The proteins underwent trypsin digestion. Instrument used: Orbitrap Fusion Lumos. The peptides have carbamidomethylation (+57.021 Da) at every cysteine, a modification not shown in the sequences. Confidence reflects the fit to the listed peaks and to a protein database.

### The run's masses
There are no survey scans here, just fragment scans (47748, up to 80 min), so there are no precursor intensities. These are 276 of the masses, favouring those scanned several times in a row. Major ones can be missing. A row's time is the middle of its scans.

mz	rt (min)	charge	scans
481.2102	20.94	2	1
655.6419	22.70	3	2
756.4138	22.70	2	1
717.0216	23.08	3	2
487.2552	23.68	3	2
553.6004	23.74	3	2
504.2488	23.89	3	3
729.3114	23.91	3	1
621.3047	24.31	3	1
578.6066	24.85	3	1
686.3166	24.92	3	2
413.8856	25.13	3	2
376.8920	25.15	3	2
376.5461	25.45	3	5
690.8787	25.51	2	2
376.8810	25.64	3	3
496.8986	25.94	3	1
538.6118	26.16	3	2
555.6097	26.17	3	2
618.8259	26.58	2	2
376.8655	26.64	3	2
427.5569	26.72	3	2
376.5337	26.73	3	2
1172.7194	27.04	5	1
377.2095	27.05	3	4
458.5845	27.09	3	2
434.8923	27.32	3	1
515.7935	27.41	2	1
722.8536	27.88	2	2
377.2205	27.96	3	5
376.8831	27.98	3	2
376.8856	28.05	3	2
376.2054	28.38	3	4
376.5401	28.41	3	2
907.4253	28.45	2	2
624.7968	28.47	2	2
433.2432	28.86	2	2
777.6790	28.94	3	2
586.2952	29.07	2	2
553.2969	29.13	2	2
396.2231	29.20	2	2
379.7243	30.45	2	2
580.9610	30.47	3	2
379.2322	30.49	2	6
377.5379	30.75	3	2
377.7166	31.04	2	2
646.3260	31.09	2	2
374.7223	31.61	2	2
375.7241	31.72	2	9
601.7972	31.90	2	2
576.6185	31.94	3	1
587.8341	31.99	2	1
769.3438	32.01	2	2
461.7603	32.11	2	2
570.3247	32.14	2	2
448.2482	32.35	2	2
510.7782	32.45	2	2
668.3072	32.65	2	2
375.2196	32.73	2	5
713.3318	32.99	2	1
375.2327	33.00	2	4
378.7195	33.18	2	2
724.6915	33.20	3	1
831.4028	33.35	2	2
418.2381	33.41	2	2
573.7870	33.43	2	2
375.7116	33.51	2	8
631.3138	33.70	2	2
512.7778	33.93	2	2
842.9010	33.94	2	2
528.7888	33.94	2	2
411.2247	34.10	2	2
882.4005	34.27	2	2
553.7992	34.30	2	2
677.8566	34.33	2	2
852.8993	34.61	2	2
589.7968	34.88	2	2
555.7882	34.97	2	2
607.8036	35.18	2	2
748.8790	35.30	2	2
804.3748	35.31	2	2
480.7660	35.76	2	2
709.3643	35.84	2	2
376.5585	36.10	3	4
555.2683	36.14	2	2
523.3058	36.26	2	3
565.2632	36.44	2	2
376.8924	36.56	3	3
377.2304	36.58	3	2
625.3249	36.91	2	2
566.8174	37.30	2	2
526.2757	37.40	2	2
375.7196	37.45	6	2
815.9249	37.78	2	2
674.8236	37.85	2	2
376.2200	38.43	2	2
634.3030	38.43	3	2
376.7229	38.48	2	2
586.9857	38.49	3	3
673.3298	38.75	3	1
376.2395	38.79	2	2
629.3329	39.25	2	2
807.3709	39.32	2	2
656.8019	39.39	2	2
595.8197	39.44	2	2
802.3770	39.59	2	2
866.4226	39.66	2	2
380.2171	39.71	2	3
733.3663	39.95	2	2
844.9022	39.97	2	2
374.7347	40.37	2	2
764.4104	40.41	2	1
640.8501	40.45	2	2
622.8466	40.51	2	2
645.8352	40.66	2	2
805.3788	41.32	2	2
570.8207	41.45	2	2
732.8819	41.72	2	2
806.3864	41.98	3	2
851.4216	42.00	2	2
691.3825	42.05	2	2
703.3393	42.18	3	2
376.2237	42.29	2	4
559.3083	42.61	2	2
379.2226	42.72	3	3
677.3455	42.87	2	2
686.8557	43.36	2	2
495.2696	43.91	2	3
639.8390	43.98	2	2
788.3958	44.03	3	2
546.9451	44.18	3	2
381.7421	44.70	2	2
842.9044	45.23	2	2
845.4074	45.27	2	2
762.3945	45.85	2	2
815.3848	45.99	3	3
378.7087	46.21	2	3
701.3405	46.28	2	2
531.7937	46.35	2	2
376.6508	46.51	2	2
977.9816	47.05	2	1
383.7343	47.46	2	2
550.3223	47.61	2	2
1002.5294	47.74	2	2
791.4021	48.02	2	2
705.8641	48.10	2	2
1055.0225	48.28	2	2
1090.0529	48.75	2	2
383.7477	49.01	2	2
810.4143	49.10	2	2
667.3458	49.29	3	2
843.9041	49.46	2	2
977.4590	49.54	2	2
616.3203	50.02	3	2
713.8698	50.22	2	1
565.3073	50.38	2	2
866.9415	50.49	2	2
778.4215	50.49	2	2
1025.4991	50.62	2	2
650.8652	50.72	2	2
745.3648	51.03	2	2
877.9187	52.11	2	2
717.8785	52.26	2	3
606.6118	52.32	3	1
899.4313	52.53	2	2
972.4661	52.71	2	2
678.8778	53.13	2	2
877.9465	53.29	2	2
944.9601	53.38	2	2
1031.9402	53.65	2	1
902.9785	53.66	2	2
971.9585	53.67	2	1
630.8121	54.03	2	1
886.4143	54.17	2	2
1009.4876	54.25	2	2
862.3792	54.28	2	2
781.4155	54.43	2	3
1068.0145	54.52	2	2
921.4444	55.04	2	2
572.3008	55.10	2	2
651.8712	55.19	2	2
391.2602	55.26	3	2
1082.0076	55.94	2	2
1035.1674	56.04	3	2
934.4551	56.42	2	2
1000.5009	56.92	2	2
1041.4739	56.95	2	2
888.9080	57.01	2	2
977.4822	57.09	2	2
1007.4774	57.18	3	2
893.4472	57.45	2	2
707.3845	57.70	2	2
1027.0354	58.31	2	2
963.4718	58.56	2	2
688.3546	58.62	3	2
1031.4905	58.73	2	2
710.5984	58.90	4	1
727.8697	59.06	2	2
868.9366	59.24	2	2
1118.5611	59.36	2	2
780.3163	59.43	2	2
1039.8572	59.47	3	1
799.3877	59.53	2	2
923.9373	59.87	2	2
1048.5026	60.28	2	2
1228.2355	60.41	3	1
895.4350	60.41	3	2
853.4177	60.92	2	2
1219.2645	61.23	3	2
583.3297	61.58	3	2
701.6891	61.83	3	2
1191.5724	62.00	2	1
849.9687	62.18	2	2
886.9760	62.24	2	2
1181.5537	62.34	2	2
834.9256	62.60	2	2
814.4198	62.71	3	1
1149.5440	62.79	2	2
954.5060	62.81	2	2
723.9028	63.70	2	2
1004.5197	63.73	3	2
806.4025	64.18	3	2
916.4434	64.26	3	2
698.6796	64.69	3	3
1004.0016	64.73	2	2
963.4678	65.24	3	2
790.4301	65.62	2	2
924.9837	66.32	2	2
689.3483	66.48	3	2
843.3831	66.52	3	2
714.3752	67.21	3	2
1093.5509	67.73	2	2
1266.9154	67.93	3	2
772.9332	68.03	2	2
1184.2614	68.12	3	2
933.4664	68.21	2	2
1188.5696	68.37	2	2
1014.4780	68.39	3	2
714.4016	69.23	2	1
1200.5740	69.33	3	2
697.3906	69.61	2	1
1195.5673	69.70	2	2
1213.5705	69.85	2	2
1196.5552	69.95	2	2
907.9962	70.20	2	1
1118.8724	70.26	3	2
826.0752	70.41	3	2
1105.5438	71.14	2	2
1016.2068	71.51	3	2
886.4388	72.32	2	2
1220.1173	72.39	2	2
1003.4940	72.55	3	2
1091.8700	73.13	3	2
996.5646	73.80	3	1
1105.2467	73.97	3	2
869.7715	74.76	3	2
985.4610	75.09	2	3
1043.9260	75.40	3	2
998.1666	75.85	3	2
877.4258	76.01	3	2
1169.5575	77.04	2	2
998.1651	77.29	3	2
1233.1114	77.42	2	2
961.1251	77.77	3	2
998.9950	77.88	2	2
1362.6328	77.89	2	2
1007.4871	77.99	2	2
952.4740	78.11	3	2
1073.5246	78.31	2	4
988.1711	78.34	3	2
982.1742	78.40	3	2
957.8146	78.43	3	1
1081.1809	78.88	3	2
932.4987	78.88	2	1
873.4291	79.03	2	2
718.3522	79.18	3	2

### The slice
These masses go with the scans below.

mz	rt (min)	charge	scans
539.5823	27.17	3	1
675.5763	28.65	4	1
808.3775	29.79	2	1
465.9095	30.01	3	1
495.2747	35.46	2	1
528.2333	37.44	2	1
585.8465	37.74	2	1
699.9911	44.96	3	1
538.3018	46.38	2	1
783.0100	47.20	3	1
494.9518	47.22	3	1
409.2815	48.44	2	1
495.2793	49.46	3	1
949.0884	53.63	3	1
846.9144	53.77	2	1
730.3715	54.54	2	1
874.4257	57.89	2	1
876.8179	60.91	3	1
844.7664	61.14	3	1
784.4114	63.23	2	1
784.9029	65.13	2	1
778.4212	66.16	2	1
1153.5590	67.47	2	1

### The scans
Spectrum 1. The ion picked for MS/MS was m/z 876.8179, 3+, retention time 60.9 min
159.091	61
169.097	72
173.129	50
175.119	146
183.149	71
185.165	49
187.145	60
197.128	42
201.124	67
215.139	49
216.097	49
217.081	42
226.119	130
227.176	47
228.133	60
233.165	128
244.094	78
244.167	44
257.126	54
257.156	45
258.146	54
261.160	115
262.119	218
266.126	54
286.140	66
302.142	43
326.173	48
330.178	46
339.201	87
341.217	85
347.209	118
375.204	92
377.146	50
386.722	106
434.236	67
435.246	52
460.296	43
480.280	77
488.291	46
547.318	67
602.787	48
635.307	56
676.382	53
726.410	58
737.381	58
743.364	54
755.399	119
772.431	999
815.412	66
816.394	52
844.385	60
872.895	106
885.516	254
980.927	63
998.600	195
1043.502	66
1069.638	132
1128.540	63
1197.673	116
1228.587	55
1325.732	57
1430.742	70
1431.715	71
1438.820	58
Assignment: FGGLLVSYHQSIQQALLPQLTSAR with an M+1 precursor, probability 0.99
Ion assignments: y1 +R 175.12, y4 +TSA 434.24, y5 +L 547.32, y7 +PQ 772.43, y7^2 386.72, y8 +L 885.52, y9 +L 998.60, y10 +A 1069.64, y12 +QQ 1325.73, y13 +I 1438.82, b3 +FGG 262.12, b4 +L 375.20, b5 +L 488.29, b13 1430.74, b15^2 +QA 815.41, y7-NH3 755.40, a4 347.21, SI-CO internal 173.13, LT-CO internal 187.15, LT-H2O internal 197.13, SI internal 201.12, LT internal 215.14, QS internal 216.10, PQ internal 226.12, LL internal 227.18, GGL internal 228.13, QQ internal 257.13, HQ internal 266.13, LPQ internal 339.20, GGLL internal 341.22

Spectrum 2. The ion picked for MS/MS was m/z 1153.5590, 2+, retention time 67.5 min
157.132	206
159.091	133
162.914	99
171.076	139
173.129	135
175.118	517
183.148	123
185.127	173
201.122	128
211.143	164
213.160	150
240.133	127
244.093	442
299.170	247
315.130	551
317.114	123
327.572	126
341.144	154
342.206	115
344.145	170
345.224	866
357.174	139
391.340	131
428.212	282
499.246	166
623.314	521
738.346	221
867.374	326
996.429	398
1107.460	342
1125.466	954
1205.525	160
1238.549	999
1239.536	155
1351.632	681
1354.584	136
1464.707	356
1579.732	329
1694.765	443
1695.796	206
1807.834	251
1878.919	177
Assignment: AINEALN(deam)DLLIEEEDYN(deam)GLR, probability 0.99
Ion assignments: y1 +R 175.12, y3 +GL 345.22, y5 +YN(deam) 623.31, y6 +D 738.35, y7 +E 867.37, y8 +E 996.43, y9 +E 1125.47, y10 +I 1238.55, y11 +L 1351.63, y12 +L 1464.71, y13 +D 1579.73, y14 +N(deam) 1694.77, y15 +L 1807.83, y16 +A 1878.92, b2 +AI 185.13, b3 +N 299.17, b4 +E 428.21, b5 +A 499.25, y9-H2O 1107.46, a2 157.13, NE internal 244.09, NEA internal 315.13, LN(deam)D internal 344.15, INE internal 357.17

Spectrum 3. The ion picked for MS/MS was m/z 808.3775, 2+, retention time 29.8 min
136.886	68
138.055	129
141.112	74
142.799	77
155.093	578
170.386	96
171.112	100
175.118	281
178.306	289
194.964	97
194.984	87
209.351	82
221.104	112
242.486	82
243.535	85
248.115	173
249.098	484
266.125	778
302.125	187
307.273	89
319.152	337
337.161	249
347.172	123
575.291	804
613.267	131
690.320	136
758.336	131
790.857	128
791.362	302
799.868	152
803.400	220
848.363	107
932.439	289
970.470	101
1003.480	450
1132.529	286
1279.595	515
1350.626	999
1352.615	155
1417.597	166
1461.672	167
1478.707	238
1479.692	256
Assignment: HQAFEAEVSANQER, probability 0.99
Ion assignments: y1 +R 175.12, y7 803.40, y8 +E 932.44, y9 +A 1003.48, y10 +E 1132.53, y11 +F 1279.60, y12 +A 1350.63, b2 +HQ 266.13, b3 +A 337.16, b5 +FE 613.27, y13-NH3 1461.67, b2-H2O 248.12, b2-NH3 249.10, b3-H2O 319.15, parent-NH3^2 799.87, QAF internal 347.17

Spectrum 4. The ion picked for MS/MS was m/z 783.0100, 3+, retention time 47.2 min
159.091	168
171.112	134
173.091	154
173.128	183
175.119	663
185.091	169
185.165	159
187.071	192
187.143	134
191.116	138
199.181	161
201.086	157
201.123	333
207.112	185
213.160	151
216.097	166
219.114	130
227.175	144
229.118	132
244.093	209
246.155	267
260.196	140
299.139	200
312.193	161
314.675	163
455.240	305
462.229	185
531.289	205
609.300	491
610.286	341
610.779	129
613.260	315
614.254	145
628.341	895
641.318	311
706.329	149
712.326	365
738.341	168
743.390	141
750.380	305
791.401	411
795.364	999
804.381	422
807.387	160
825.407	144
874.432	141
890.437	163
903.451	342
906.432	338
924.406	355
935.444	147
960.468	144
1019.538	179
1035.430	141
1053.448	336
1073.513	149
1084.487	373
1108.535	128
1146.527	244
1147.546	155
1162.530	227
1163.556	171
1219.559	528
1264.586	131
Assignment: no peptide assigned
Some peaks fit a peptide that may have been co-isolated: AFVHWYVGEGM(ox)EEGEFSEAR (3+), giving y1 175.12, b2 219.11, y2 246.16, b4 455.24, y4 462.23, y5 609.30, b5 641.32, y6 738.34, y7 795.36, b6 804.38, b7 903.45, y8 924.41, b8 960.47, y9 1053.45

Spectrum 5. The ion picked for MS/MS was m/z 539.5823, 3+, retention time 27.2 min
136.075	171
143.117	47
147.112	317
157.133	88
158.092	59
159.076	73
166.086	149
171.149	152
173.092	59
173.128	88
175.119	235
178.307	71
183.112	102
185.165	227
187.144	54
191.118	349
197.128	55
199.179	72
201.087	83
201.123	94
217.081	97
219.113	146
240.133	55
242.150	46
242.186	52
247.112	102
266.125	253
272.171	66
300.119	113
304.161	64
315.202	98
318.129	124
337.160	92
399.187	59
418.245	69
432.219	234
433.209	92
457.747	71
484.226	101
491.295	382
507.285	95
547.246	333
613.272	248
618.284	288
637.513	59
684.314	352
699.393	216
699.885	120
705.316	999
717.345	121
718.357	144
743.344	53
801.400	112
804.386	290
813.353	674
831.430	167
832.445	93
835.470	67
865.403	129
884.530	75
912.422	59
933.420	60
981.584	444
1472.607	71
Relative to scan 3, the neutral mass is about 0.98 Da heavier. The peaks in common include scan 3's b2, b3, b5 and y1. Shifted by that mass: that scan's y7 to 804.39, y8 to 933.42.
Assignment: HQAFEAEVSAN(deam)QER, probability 0.95
Ion assignments: y1 +R 175.12, y2 +E 304.16, y3 +Q 432.22, y4 +N(deam) 547.25, y5 +A 618.28, y6 +S 705.32, y7 +V 804.39, y8 +E 933.42, b2 +HQ 266.13, b3 +A 337.16, b4 +F 484.23, b5 +E 613.27, b6 +A 684.31, b7 +E 813.35, b8 +V 912.42, y1-NH3 158.09, SA internal 159.08, EA-CO internal 173.09, AF-CO internal 191.12, EA internal 201.09, AF internal 219.11

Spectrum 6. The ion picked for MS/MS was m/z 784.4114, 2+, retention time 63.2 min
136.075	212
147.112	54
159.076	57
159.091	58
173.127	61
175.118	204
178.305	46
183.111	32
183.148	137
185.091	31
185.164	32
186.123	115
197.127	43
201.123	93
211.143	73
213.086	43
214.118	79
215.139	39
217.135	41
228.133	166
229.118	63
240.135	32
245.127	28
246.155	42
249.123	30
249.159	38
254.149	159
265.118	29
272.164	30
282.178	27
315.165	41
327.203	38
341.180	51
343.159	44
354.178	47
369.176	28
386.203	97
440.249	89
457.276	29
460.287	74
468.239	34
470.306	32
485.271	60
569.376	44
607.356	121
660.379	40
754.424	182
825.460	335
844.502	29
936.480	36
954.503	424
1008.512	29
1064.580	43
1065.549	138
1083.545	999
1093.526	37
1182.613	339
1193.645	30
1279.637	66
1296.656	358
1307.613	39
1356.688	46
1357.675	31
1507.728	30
Assignment: ASINVEEAFFTLAR, probability 0.99
Ion assignments: y1 +R 175.12, y2 +A 246.16, y4 +TL 460.29, y5 +F 607.36, y6 +F 754.42, y7 +A 825.46, y8 +E 954.50, y9 +E 1083.55, y10 +V 1182.61, y11 +N 1296.66, b2 +AS 159.08, b4 +IN 386.20, b5 +V 485.27, y11-NH3 1279.64, b3-H2O 254.15, b4-NH3 369.18, a5 457.28, SI-CO internal 173.13, SI-H2O internal 183.11, NV-CO internal 186.12, TL-H2O internal 197.13, SI internal 201.12, NV internal 214.12, TL internal 215.14, IN internal 228.13, VE internal 229.12, FT internal 249.12, SIN internal 315.17, INV internal 327.20, NVE internal 343.16

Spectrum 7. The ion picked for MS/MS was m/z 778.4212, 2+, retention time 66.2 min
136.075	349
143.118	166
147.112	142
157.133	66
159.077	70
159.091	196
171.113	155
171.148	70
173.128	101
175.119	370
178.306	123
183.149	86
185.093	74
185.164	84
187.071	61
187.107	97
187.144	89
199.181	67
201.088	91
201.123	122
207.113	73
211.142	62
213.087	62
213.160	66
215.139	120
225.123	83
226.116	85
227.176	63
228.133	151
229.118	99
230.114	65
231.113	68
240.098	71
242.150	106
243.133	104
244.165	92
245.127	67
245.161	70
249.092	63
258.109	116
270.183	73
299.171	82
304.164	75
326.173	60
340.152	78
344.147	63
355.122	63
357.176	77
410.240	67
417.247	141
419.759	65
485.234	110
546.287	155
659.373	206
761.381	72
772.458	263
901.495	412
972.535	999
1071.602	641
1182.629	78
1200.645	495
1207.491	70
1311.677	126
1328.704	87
Assignment: GGLQEVAELLELER, probability 0.99
Ion assignments: y1 +R 175.12, y2 +E 304.16, y3 +L 417.25, y4 +E 546.29, y5 +L 659.37, y6 +L 772.46, y7 +E 901.50, y8 +A 972.54, y9 +V 1071.60, y10 +E 1200.65, y11 +Q 1328.70, b3 +GGL 228.13, b5 +QE 485.23, y10-H2O 1182.63, y11-NH3 1311.68, GL-CO internal 143.12, GL internal 171.11, LL-CO internal 199.18, AE internal 201.09, EV-CO internal 201.12, EL-CO internal 215.14, EL-H2O internal 225.12, LL internal 227.18, EV internal 229.12, QE-CO internal 230.11, QE-H2O internal 240.10, LQ internal 242.15, EL internal 243.13, QE internal 258.11, GLQ internal 299.17, QEV internal 357.18

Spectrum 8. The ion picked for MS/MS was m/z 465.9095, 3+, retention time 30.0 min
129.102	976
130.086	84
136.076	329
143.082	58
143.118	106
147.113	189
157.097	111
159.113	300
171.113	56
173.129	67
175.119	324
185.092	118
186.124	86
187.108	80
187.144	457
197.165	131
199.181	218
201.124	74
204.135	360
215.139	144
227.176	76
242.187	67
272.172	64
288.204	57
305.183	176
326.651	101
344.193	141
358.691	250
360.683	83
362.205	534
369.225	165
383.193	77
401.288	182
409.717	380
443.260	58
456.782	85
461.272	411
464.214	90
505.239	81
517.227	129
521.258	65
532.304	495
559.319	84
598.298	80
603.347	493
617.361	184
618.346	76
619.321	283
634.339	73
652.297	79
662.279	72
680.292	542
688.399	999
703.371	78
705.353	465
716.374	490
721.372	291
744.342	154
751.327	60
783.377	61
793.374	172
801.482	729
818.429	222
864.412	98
Assignment: TDKGN(deam)YLAAVGTGK, probability 0.95
Ion assignments: y1 +K 147.11, y2 +G 204.14, y3 +T 305.18, y4 +G 362.21, y5 +V 461.27, y6 +A 532.30, y7 +A 603.35, b5 517.23, b6 +Y 680.29, b7 +L 793.37, b8 +A 864.41, y1-H2O 129.10, y1-NH3 130.09, y2-H2O 186.12, y2-NH3 187.11, y4-H2O 344.19, y5-H2O 443.26, b6-H2O 662.28, a6 652.30, KGN(deam)Y internal 464.21, imm Y 136.08

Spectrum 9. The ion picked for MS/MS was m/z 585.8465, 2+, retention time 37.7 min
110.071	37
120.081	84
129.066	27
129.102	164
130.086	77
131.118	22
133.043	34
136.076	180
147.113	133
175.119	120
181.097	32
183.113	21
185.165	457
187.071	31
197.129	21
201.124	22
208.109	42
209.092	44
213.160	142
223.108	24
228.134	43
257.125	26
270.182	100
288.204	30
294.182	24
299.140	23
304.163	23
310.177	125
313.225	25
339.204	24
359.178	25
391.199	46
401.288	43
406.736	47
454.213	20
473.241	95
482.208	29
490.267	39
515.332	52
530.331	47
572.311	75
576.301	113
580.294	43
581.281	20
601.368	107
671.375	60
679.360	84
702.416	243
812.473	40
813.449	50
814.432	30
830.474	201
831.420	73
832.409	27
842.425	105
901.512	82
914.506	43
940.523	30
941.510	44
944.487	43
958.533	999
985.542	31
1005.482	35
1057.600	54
Assignment: LVGAQTAELIR, probability 0.99
Ion assignments: y1 +R 175.12, y2 +I 288.20, y3 +L 401.29, y4 +E 530.33, y5 +A 601.37, y6 +T 702.42, y7 +Q 830.47, y8 +A 901.51, y9 +G 958.53, y10 +V 1057.60, b2 +LV 213.16, b3 +G 270.18, y7-NH3 813.45, y7-H2O^2 406.74, y9-H2O 940.52, y9-NH3 941.51, a2 185.17, GA internal 129.07, VGA internal 228.13, GAQ internal 257.13

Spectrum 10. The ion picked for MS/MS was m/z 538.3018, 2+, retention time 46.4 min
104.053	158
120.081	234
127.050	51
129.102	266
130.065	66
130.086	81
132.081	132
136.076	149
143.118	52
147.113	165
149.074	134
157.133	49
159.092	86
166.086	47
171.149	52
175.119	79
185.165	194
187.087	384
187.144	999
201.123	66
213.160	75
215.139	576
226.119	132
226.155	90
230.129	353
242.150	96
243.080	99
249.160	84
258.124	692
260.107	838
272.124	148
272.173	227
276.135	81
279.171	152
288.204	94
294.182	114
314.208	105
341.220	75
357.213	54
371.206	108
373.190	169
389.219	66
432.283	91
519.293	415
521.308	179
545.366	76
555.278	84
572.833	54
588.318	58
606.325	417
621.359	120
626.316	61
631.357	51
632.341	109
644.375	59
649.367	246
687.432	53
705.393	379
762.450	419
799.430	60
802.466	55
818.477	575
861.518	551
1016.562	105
Assignment: AWLVSPQFK, probability 0.99
Ion assignments: y1 +K 147.11, y2 +F 294.18, y4 +PQ 519.29, y5 +S 606.33, y6 +V 705.39, y7 +L 818.48, b2 +AW 258.12, b3 +L 371.21, y1-H2O 129.10, y1-NH3 130.09, y5-H2O 588.32, a2 230.13, PQF internal 373.19, imm F 120.08, imm W 159.09

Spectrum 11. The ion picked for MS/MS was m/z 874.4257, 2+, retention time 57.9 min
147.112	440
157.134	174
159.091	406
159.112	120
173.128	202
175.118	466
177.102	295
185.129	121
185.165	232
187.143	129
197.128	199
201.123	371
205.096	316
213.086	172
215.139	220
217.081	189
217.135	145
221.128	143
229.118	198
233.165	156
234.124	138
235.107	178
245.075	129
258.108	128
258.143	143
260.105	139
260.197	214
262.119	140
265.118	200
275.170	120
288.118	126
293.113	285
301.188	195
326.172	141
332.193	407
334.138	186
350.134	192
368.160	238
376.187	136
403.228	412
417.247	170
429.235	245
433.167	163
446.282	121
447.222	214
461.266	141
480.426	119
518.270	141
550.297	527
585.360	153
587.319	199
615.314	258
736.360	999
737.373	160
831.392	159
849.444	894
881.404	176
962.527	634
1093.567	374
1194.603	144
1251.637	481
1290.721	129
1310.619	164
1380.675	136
Assignment: none found

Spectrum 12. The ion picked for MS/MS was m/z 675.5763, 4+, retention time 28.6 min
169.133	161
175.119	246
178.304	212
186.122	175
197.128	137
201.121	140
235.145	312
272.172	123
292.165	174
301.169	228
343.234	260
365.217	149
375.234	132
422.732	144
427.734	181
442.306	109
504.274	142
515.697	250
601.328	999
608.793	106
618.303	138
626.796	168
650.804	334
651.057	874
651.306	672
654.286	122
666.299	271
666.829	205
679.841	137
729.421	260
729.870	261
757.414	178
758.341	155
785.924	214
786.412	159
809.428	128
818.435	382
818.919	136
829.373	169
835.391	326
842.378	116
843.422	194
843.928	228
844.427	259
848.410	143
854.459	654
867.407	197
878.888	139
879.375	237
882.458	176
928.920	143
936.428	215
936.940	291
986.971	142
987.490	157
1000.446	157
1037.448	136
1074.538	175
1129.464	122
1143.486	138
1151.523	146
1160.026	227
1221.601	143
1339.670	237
Assignment: VPGKDDDTGEDLVQRDDDKPETVR, probability 0.99
Ion assignments: y1 +R 175.12, y3 +TV 375.23, y4 +E 504.27, y5 +P 601.33, y5^2 301.17, y6 +K 729.42, y6^2 365.22, y7^2 +D 422.73, y11^2 679.84, y13^2 +LV 785.92, y14^2 +D 843.42, y17^2 +TGE 986.97, y23^3 867.41, y23^4 650.80, b2 +VP 197.13, b11 1129.46, b23^3 842.38, y5-H2O^2 292.17, a2 169.13, y23^4 13C 651.06, y23^4 13C2 651.31, y14^2 13C 843.93, y14^2 13C2 844.43

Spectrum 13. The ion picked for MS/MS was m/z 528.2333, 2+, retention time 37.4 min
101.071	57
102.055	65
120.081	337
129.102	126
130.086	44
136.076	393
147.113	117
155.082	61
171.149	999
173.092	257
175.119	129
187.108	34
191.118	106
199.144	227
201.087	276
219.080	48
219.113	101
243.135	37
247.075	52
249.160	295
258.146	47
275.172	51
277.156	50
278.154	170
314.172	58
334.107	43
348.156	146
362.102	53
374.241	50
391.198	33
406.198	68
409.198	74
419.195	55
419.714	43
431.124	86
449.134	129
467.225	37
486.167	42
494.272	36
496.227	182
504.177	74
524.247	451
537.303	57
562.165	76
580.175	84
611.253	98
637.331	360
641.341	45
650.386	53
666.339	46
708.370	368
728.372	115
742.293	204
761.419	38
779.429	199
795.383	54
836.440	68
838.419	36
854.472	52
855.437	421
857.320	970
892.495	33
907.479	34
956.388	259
Assignment: VVDMDSMMK, probability 0.99
Ion assignments: y1 +K 147.11, y2 +M 278.15, y3 +M 409.20, y4 +S 496.23, y5 +D 611.25, y6 +M 742.29, y7 +D 857.32, y8 +V 956.39, b2 +VV 199.14, b3 +D 314.17, y1-H2O 129.10, y1-NH3 130.09, a2 171.15, MDS internal 334.11, DMD internal 362.10, DMDS internal 449.13

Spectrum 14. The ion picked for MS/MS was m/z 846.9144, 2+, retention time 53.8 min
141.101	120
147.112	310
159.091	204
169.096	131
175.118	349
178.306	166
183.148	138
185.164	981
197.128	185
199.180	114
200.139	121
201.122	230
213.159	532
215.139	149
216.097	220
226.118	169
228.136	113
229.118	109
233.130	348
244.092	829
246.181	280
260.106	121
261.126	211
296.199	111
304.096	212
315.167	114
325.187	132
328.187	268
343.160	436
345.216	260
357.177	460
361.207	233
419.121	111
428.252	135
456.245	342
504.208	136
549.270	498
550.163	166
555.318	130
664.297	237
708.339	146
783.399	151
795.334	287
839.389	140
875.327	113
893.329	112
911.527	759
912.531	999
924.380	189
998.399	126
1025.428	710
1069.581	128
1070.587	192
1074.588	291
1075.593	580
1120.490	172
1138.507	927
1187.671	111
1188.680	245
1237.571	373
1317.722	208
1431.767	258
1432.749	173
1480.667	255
Assignment: VIN(deam)QVLTEMDGMN(deam)VK, probability 0.99
Ion assignments: y1 +K 147.11, y2 +V 246.18, y3 +N(deam) 361.21, y5 +GM 549.27, y6 +D 664.30, y7 +M 795.33, y8 +E 924.38, y9 +T 1025.43, y10 +L 1138.51, y11 +V 1237.57, y13 +N(deam)Q 1480.67, b2 +VI 213.16, b3 +N(deam) 328.19, b4 +Q 456.25, b5 +V 555.32, y9-H2O^2 504.21, y10-H2O 1120.49, a2 185.16, a4 428.25, MDG internal 304.10, N(deam)QV internal 343.16, IN(deam)Q internal 357.18, DGMN(deam) internal 419.12

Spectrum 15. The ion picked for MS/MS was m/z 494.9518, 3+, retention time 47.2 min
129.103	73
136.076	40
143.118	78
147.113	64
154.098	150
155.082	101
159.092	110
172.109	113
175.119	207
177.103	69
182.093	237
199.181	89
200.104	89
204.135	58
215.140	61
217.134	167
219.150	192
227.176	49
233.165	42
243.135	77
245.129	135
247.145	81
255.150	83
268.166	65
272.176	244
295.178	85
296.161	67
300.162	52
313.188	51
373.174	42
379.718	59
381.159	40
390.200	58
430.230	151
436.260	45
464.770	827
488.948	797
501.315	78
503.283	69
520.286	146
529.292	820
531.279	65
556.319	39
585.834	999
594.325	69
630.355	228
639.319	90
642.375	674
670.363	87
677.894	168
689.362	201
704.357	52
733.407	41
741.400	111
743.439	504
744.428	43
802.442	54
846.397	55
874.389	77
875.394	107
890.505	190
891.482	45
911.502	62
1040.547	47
Assignment: QAILEGLANELRR, probability 0.99
Ion assignments: y1 +R 175.12, y6^2 379.72, y7^2 +L 436.26, y8^2 +G 464.77, y9^2 +E 529.29, y10^2 +L 585.83, y11^2 +I 642.38, y12^2 +A 677.89, b2 +QA 200.10, b3 +I 313.19, y4-NH3 556.32, y5-NH3 670.36, y6-NH3 741.40, y8-NH3 911.50, y9-NH3 1040.55, y9-H2O^2 520.29, b2-H2O 182.09, b3-H2O 295.18, b3-NH3 296.16, b6-H2O 594.33, a2 172.11, parent-H2O^3 488.95, IL-CO internal 199.18, LE-CO internal 215.14, IL internal 227.18, LE internal 243.14

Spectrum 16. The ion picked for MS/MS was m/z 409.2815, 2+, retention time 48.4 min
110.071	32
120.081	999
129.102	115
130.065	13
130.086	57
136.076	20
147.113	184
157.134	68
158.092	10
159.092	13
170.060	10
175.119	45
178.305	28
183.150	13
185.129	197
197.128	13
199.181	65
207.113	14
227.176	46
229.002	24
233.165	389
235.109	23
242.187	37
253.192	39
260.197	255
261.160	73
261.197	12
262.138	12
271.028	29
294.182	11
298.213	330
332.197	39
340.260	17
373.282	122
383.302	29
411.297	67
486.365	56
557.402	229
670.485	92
Assignment: FLAIILK, probability 0.20; FLALILK, probability 0.20; FIAILIK, probability 0.20; FLALLLK, probability 0.20
Ion assignments (first sequence): y1 +K 147.11, y2 +L 260.20, y3 +I 373.28, y4 +I 486.37, y5 +A 557.40, y6 +L 670.49, b2 +FL 261.16, b3 +A 332.20, y1-H2O 129.10, y1-NH3 130.09, y2-H2O 242.19, a2 233.17, LA-CO internal 157.13, LA internal 185.13, II-CO internal 199.18, II internal 227.18, LAI internal 298.21, IIL internal 340.26, LAII internal 411.30, imm F 120.08

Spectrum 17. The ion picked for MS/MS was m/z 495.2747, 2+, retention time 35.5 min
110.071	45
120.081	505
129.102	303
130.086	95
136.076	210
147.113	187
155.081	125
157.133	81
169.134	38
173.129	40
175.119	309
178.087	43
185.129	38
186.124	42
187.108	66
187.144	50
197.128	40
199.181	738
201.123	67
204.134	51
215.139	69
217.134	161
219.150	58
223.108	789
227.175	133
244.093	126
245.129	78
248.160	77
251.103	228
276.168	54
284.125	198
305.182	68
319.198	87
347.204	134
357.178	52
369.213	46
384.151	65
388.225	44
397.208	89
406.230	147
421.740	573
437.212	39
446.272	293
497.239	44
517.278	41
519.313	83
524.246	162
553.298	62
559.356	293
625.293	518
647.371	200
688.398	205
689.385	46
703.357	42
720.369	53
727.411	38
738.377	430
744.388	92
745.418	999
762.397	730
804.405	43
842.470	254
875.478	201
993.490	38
Assignment: FPGEIVATR, probability 0.99
Ion assignments: y1 +R 175.12, y2 +T 276.17, y3 +A 347.20, y4 +V 446.27, y5 +I 559.36, y6 +E 688.40, y7 +G 745.42, y8 +P 842.47, y8^2 421.74, b2 +FP 245.13, y7-H2O 727.41, a2 217.13, PGE internal 284.13, PGEI internal 397.21, imm F 120.08

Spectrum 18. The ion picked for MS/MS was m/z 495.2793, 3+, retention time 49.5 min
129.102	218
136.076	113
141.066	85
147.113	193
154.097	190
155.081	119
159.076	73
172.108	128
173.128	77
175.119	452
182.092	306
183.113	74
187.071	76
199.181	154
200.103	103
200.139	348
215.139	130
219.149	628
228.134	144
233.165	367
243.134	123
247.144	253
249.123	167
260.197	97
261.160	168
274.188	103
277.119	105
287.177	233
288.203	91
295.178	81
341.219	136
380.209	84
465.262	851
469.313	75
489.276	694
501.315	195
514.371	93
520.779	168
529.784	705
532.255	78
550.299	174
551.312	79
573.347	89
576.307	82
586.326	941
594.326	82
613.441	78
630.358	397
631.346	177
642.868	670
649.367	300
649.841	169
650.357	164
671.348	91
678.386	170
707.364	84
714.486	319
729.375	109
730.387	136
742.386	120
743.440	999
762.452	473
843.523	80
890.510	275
Compared with scan 15, this peptide measures about 0.98 Da heavier. Shared peaks include that scan's b2 and y1. Shifted by that mass, divided by the ion's charge: scan 15's y6^2 to 380.21, y8^2 to 465.26, y9^2 to 529.78, y10^2 to 586.33, y11^2 to 642.87.
Assignment: QAILEGLAN(deam)ELRR, probability 0.99
Ion assignments: y1 +R 175.12, y4 +ELR 573.35, y4^2 287.18, y6^2 +AN(deam) 380.21, y8^2 +GL 465.26, y9^2 +E 529.78, y10^2 +L 586.33, y11^2 +I 642.87, y12^2 +A 678.39, b2 +QA 200.10, y5-NH3 671.35, y6-NH3 742.39, y9-H2O^2 520.78, b2-H2O 182.09, b3-H2O 295.18, b6-H2O 594.33, a2 172.11, parent-H2O^3 489.28, EG-CO internal 159.08, EG internal 187.07, LE-CO internal 215.14, LE internal 243.13

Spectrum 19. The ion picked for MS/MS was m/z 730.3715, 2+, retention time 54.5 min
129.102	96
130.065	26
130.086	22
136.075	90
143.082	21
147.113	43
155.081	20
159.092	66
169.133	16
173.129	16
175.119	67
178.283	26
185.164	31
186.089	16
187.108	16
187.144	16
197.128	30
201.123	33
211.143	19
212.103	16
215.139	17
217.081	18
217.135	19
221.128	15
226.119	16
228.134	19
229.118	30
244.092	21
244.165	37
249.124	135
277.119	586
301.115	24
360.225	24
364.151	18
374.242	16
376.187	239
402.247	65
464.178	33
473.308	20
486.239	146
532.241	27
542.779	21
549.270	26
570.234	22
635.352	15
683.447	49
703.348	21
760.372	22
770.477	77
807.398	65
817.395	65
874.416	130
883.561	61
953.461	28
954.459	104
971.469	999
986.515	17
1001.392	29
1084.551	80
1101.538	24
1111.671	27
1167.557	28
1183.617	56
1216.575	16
Assignment: FEVLPGGGWDNLR, probability 0.99
Ion assignments: y1 +R 175.12, y3 +NL 402.25, y5 +WD 703.35, y6 +G 760.37, y7 +G 817.40, y8 +G 874.42, y9 +P 971.47, y9^2 486.24, y10 +L 1084.55, y10^2 542.78, y11 +V 1183.62, b2 +FE 277.12, b3 +V 376.19, y9-H2O 953.46, a2 249.12, PG internal 155.08, EV-CO internal 201.12, LP internal 211.14, PGG internal 212.10, NL internal 228.13, EV internal 229.12, PGGGWD internal 570.23, imm W 159.09

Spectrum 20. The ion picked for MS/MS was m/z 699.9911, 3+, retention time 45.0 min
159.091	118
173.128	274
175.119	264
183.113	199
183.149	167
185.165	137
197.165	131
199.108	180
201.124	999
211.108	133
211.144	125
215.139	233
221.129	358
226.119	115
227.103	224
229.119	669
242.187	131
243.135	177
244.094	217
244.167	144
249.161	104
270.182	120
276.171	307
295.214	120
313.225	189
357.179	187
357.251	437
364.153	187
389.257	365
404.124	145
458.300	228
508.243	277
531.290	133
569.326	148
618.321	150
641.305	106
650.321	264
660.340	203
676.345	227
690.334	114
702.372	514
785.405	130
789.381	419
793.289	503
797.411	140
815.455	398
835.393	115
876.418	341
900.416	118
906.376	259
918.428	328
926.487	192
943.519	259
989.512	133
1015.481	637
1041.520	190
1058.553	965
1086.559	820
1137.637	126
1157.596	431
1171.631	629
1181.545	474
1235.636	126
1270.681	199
Assignment: TFN(deam)IKN(deam)DFTPEEEEQVR, probability 0.95
Ion assignments: y1 +R 175.12, y4 +EQV 531.29, y5 +E 660.34, y6 +E 789.38, y7 +E 918.43, y8 +P 1015.48, y8^2 508.24, b3 +TFN(deam) 364.15, b7 835.39, y7-H2O 900.42, a2 221.13

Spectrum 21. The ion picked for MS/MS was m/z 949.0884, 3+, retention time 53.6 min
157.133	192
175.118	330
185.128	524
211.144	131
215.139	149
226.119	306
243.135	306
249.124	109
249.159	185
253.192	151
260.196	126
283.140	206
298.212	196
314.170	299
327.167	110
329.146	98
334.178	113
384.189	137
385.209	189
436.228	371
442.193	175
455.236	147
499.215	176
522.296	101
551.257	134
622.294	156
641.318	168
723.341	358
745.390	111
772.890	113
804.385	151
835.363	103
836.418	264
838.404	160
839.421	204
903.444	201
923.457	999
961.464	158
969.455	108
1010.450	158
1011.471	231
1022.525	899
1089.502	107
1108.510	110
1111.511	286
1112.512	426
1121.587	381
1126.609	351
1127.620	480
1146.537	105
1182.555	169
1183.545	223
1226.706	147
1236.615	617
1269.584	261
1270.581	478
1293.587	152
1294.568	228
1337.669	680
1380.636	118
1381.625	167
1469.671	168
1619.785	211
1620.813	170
Assignment: AFVHWYVGEGM(ox)EEGEFSEAREDLAA, probability 0.90
Ion assignments: y7 745.39, y9 +SE 961.46, y10 +F 1108.51, y12 +GE 1294.57, b4 455.24, b5 +W 641.32, b6 +Y 804.39, b7 +V 903.44, b9 +GE 1089.50, b10 +G 1146.54, b11 +M(ox) 1293.59

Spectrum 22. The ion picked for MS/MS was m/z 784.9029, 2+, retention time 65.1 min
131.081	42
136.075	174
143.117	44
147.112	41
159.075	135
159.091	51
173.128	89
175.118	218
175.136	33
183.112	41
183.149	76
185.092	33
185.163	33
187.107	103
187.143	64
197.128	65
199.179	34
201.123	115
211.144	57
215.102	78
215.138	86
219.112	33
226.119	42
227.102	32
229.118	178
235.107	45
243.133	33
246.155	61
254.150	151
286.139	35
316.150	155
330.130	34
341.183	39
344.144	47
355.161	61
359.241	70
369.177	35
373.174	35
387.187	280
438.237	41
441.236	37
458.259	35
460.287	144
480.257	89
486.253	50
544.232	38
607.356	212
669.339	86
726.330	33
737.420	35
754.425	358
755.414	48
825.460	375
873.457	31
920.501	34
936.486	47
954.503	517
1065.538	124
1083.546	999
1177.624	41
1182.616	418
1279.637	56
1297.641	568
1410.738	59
Against scan 6, the neutral mass is about 0.98 Da heavier. Shared peaks include scan 6's y2, y4, y5, y6, y7, y8, y9 and y10. Shifted by that mass: scan 6's b4 to 387.19, b5 to 486.25, y11 to 1297.64.
Assignment: ASIN(deam)VEEAFFTLAR, probability 0.99
Ion assignments: y1 +R 175.12, y2 +A 246.16, y3 +L 359.24, y4 +T 460.29, y5 +F 607.36, y6 +F 754.43, y7 +A 825.46, y8 +E 954.50, y9 +E 1083.55, y10 +V 1182.62, y11 +N(deam) 1297.64, b2 +AS 159.08, b4 +IN(deam) 387.19, b5 +V 486.25, y8-H2O 936.49, y9-H2O 1065.54, y11-H2O 1279.64, b3-H2O 254.15, b4-H2O 369.18, b7-H2O 726.33, a2 131.08, a5 458.26, SI-CO internal 173.13, SI-H2O internal 183.11, N(deam)V-CO internal 187.11, TL-CO internal 187.14, TL-H2O internal 197.13, SI internal 201.12, N(deam)V internal 215.10, TL internal 215.14, AF internal 219.11, IN(deam) internal 229.12, SIN(deam) internal 316.15, EEA internal 330.13, N(deam)VE internal 344.14

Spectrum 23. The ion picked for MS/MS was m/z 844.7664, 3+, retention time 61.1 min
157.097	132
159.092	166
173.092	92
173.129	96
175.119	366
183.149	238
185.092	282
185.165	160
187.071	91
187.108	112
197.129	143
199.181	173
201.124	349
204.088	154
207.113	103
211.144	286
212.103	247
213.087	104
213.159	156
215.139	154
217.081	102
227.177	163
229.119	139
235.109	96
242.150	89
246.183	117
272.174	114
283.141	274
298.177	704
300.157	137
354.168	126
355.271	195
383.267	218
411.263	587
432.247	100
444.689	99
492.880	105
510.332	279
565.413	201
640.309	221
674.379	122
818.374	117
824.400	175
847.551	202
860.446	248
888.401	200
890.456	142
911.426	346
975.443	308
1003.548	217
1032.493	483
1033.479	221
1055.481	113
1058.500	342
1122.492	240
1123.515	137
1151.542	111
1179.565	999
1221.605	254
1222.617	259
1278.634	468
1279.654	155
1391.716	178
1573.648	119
Assignment: no confident match

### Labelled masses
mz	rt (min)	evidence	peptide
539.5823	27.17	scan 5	HQAFEAEVSAN(deam)QER
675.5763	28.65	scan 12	VPGKDDDTGEDLVQRDDDKPETVR
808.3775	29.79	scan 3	HQAFEAEVSANQER
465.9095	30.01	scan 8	TDKGN(deam)YLAAVGTGK
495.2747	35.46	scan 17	FPGEIVATR
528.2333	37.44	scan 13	VVDMDSMMK
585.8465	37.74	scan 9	LVGAQTAELIR
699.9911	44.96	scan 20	TFN(deam)IKN(deam)DFTPEEEEQVR
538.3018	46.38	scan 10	AWLVSPQFK
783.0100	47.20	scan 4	unlabelled
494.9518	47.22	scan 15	QAILEGLANELRR
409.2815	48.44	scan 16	FLAIILK (only a guess)
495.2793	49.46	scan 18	QAILEGLAN(deam)ELRR
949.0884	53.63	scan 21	AFVHWYVGEGM(ox)EEGEFSEAREDLAA
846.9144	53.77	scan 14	VIN(deam)QVLTEMDGMN(deam)VK
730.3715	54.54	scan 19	FEVLPGGGWDNLR
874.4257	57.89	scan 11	unlabelled
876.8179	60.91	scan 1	FGGLLVSYHQSIQQALLPQLTSAR with an M+1 precursor
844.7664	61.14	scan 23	unlabelled
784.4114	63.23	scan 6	ASINVEEAFFTLAR
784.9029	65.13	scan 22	ASIN(deam)VEEAFFTLAR
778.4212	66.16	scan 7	GGLQEVAELLELER
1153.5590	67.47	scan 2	AINEALN(deam)DLLIEEEDYN(deam)GLR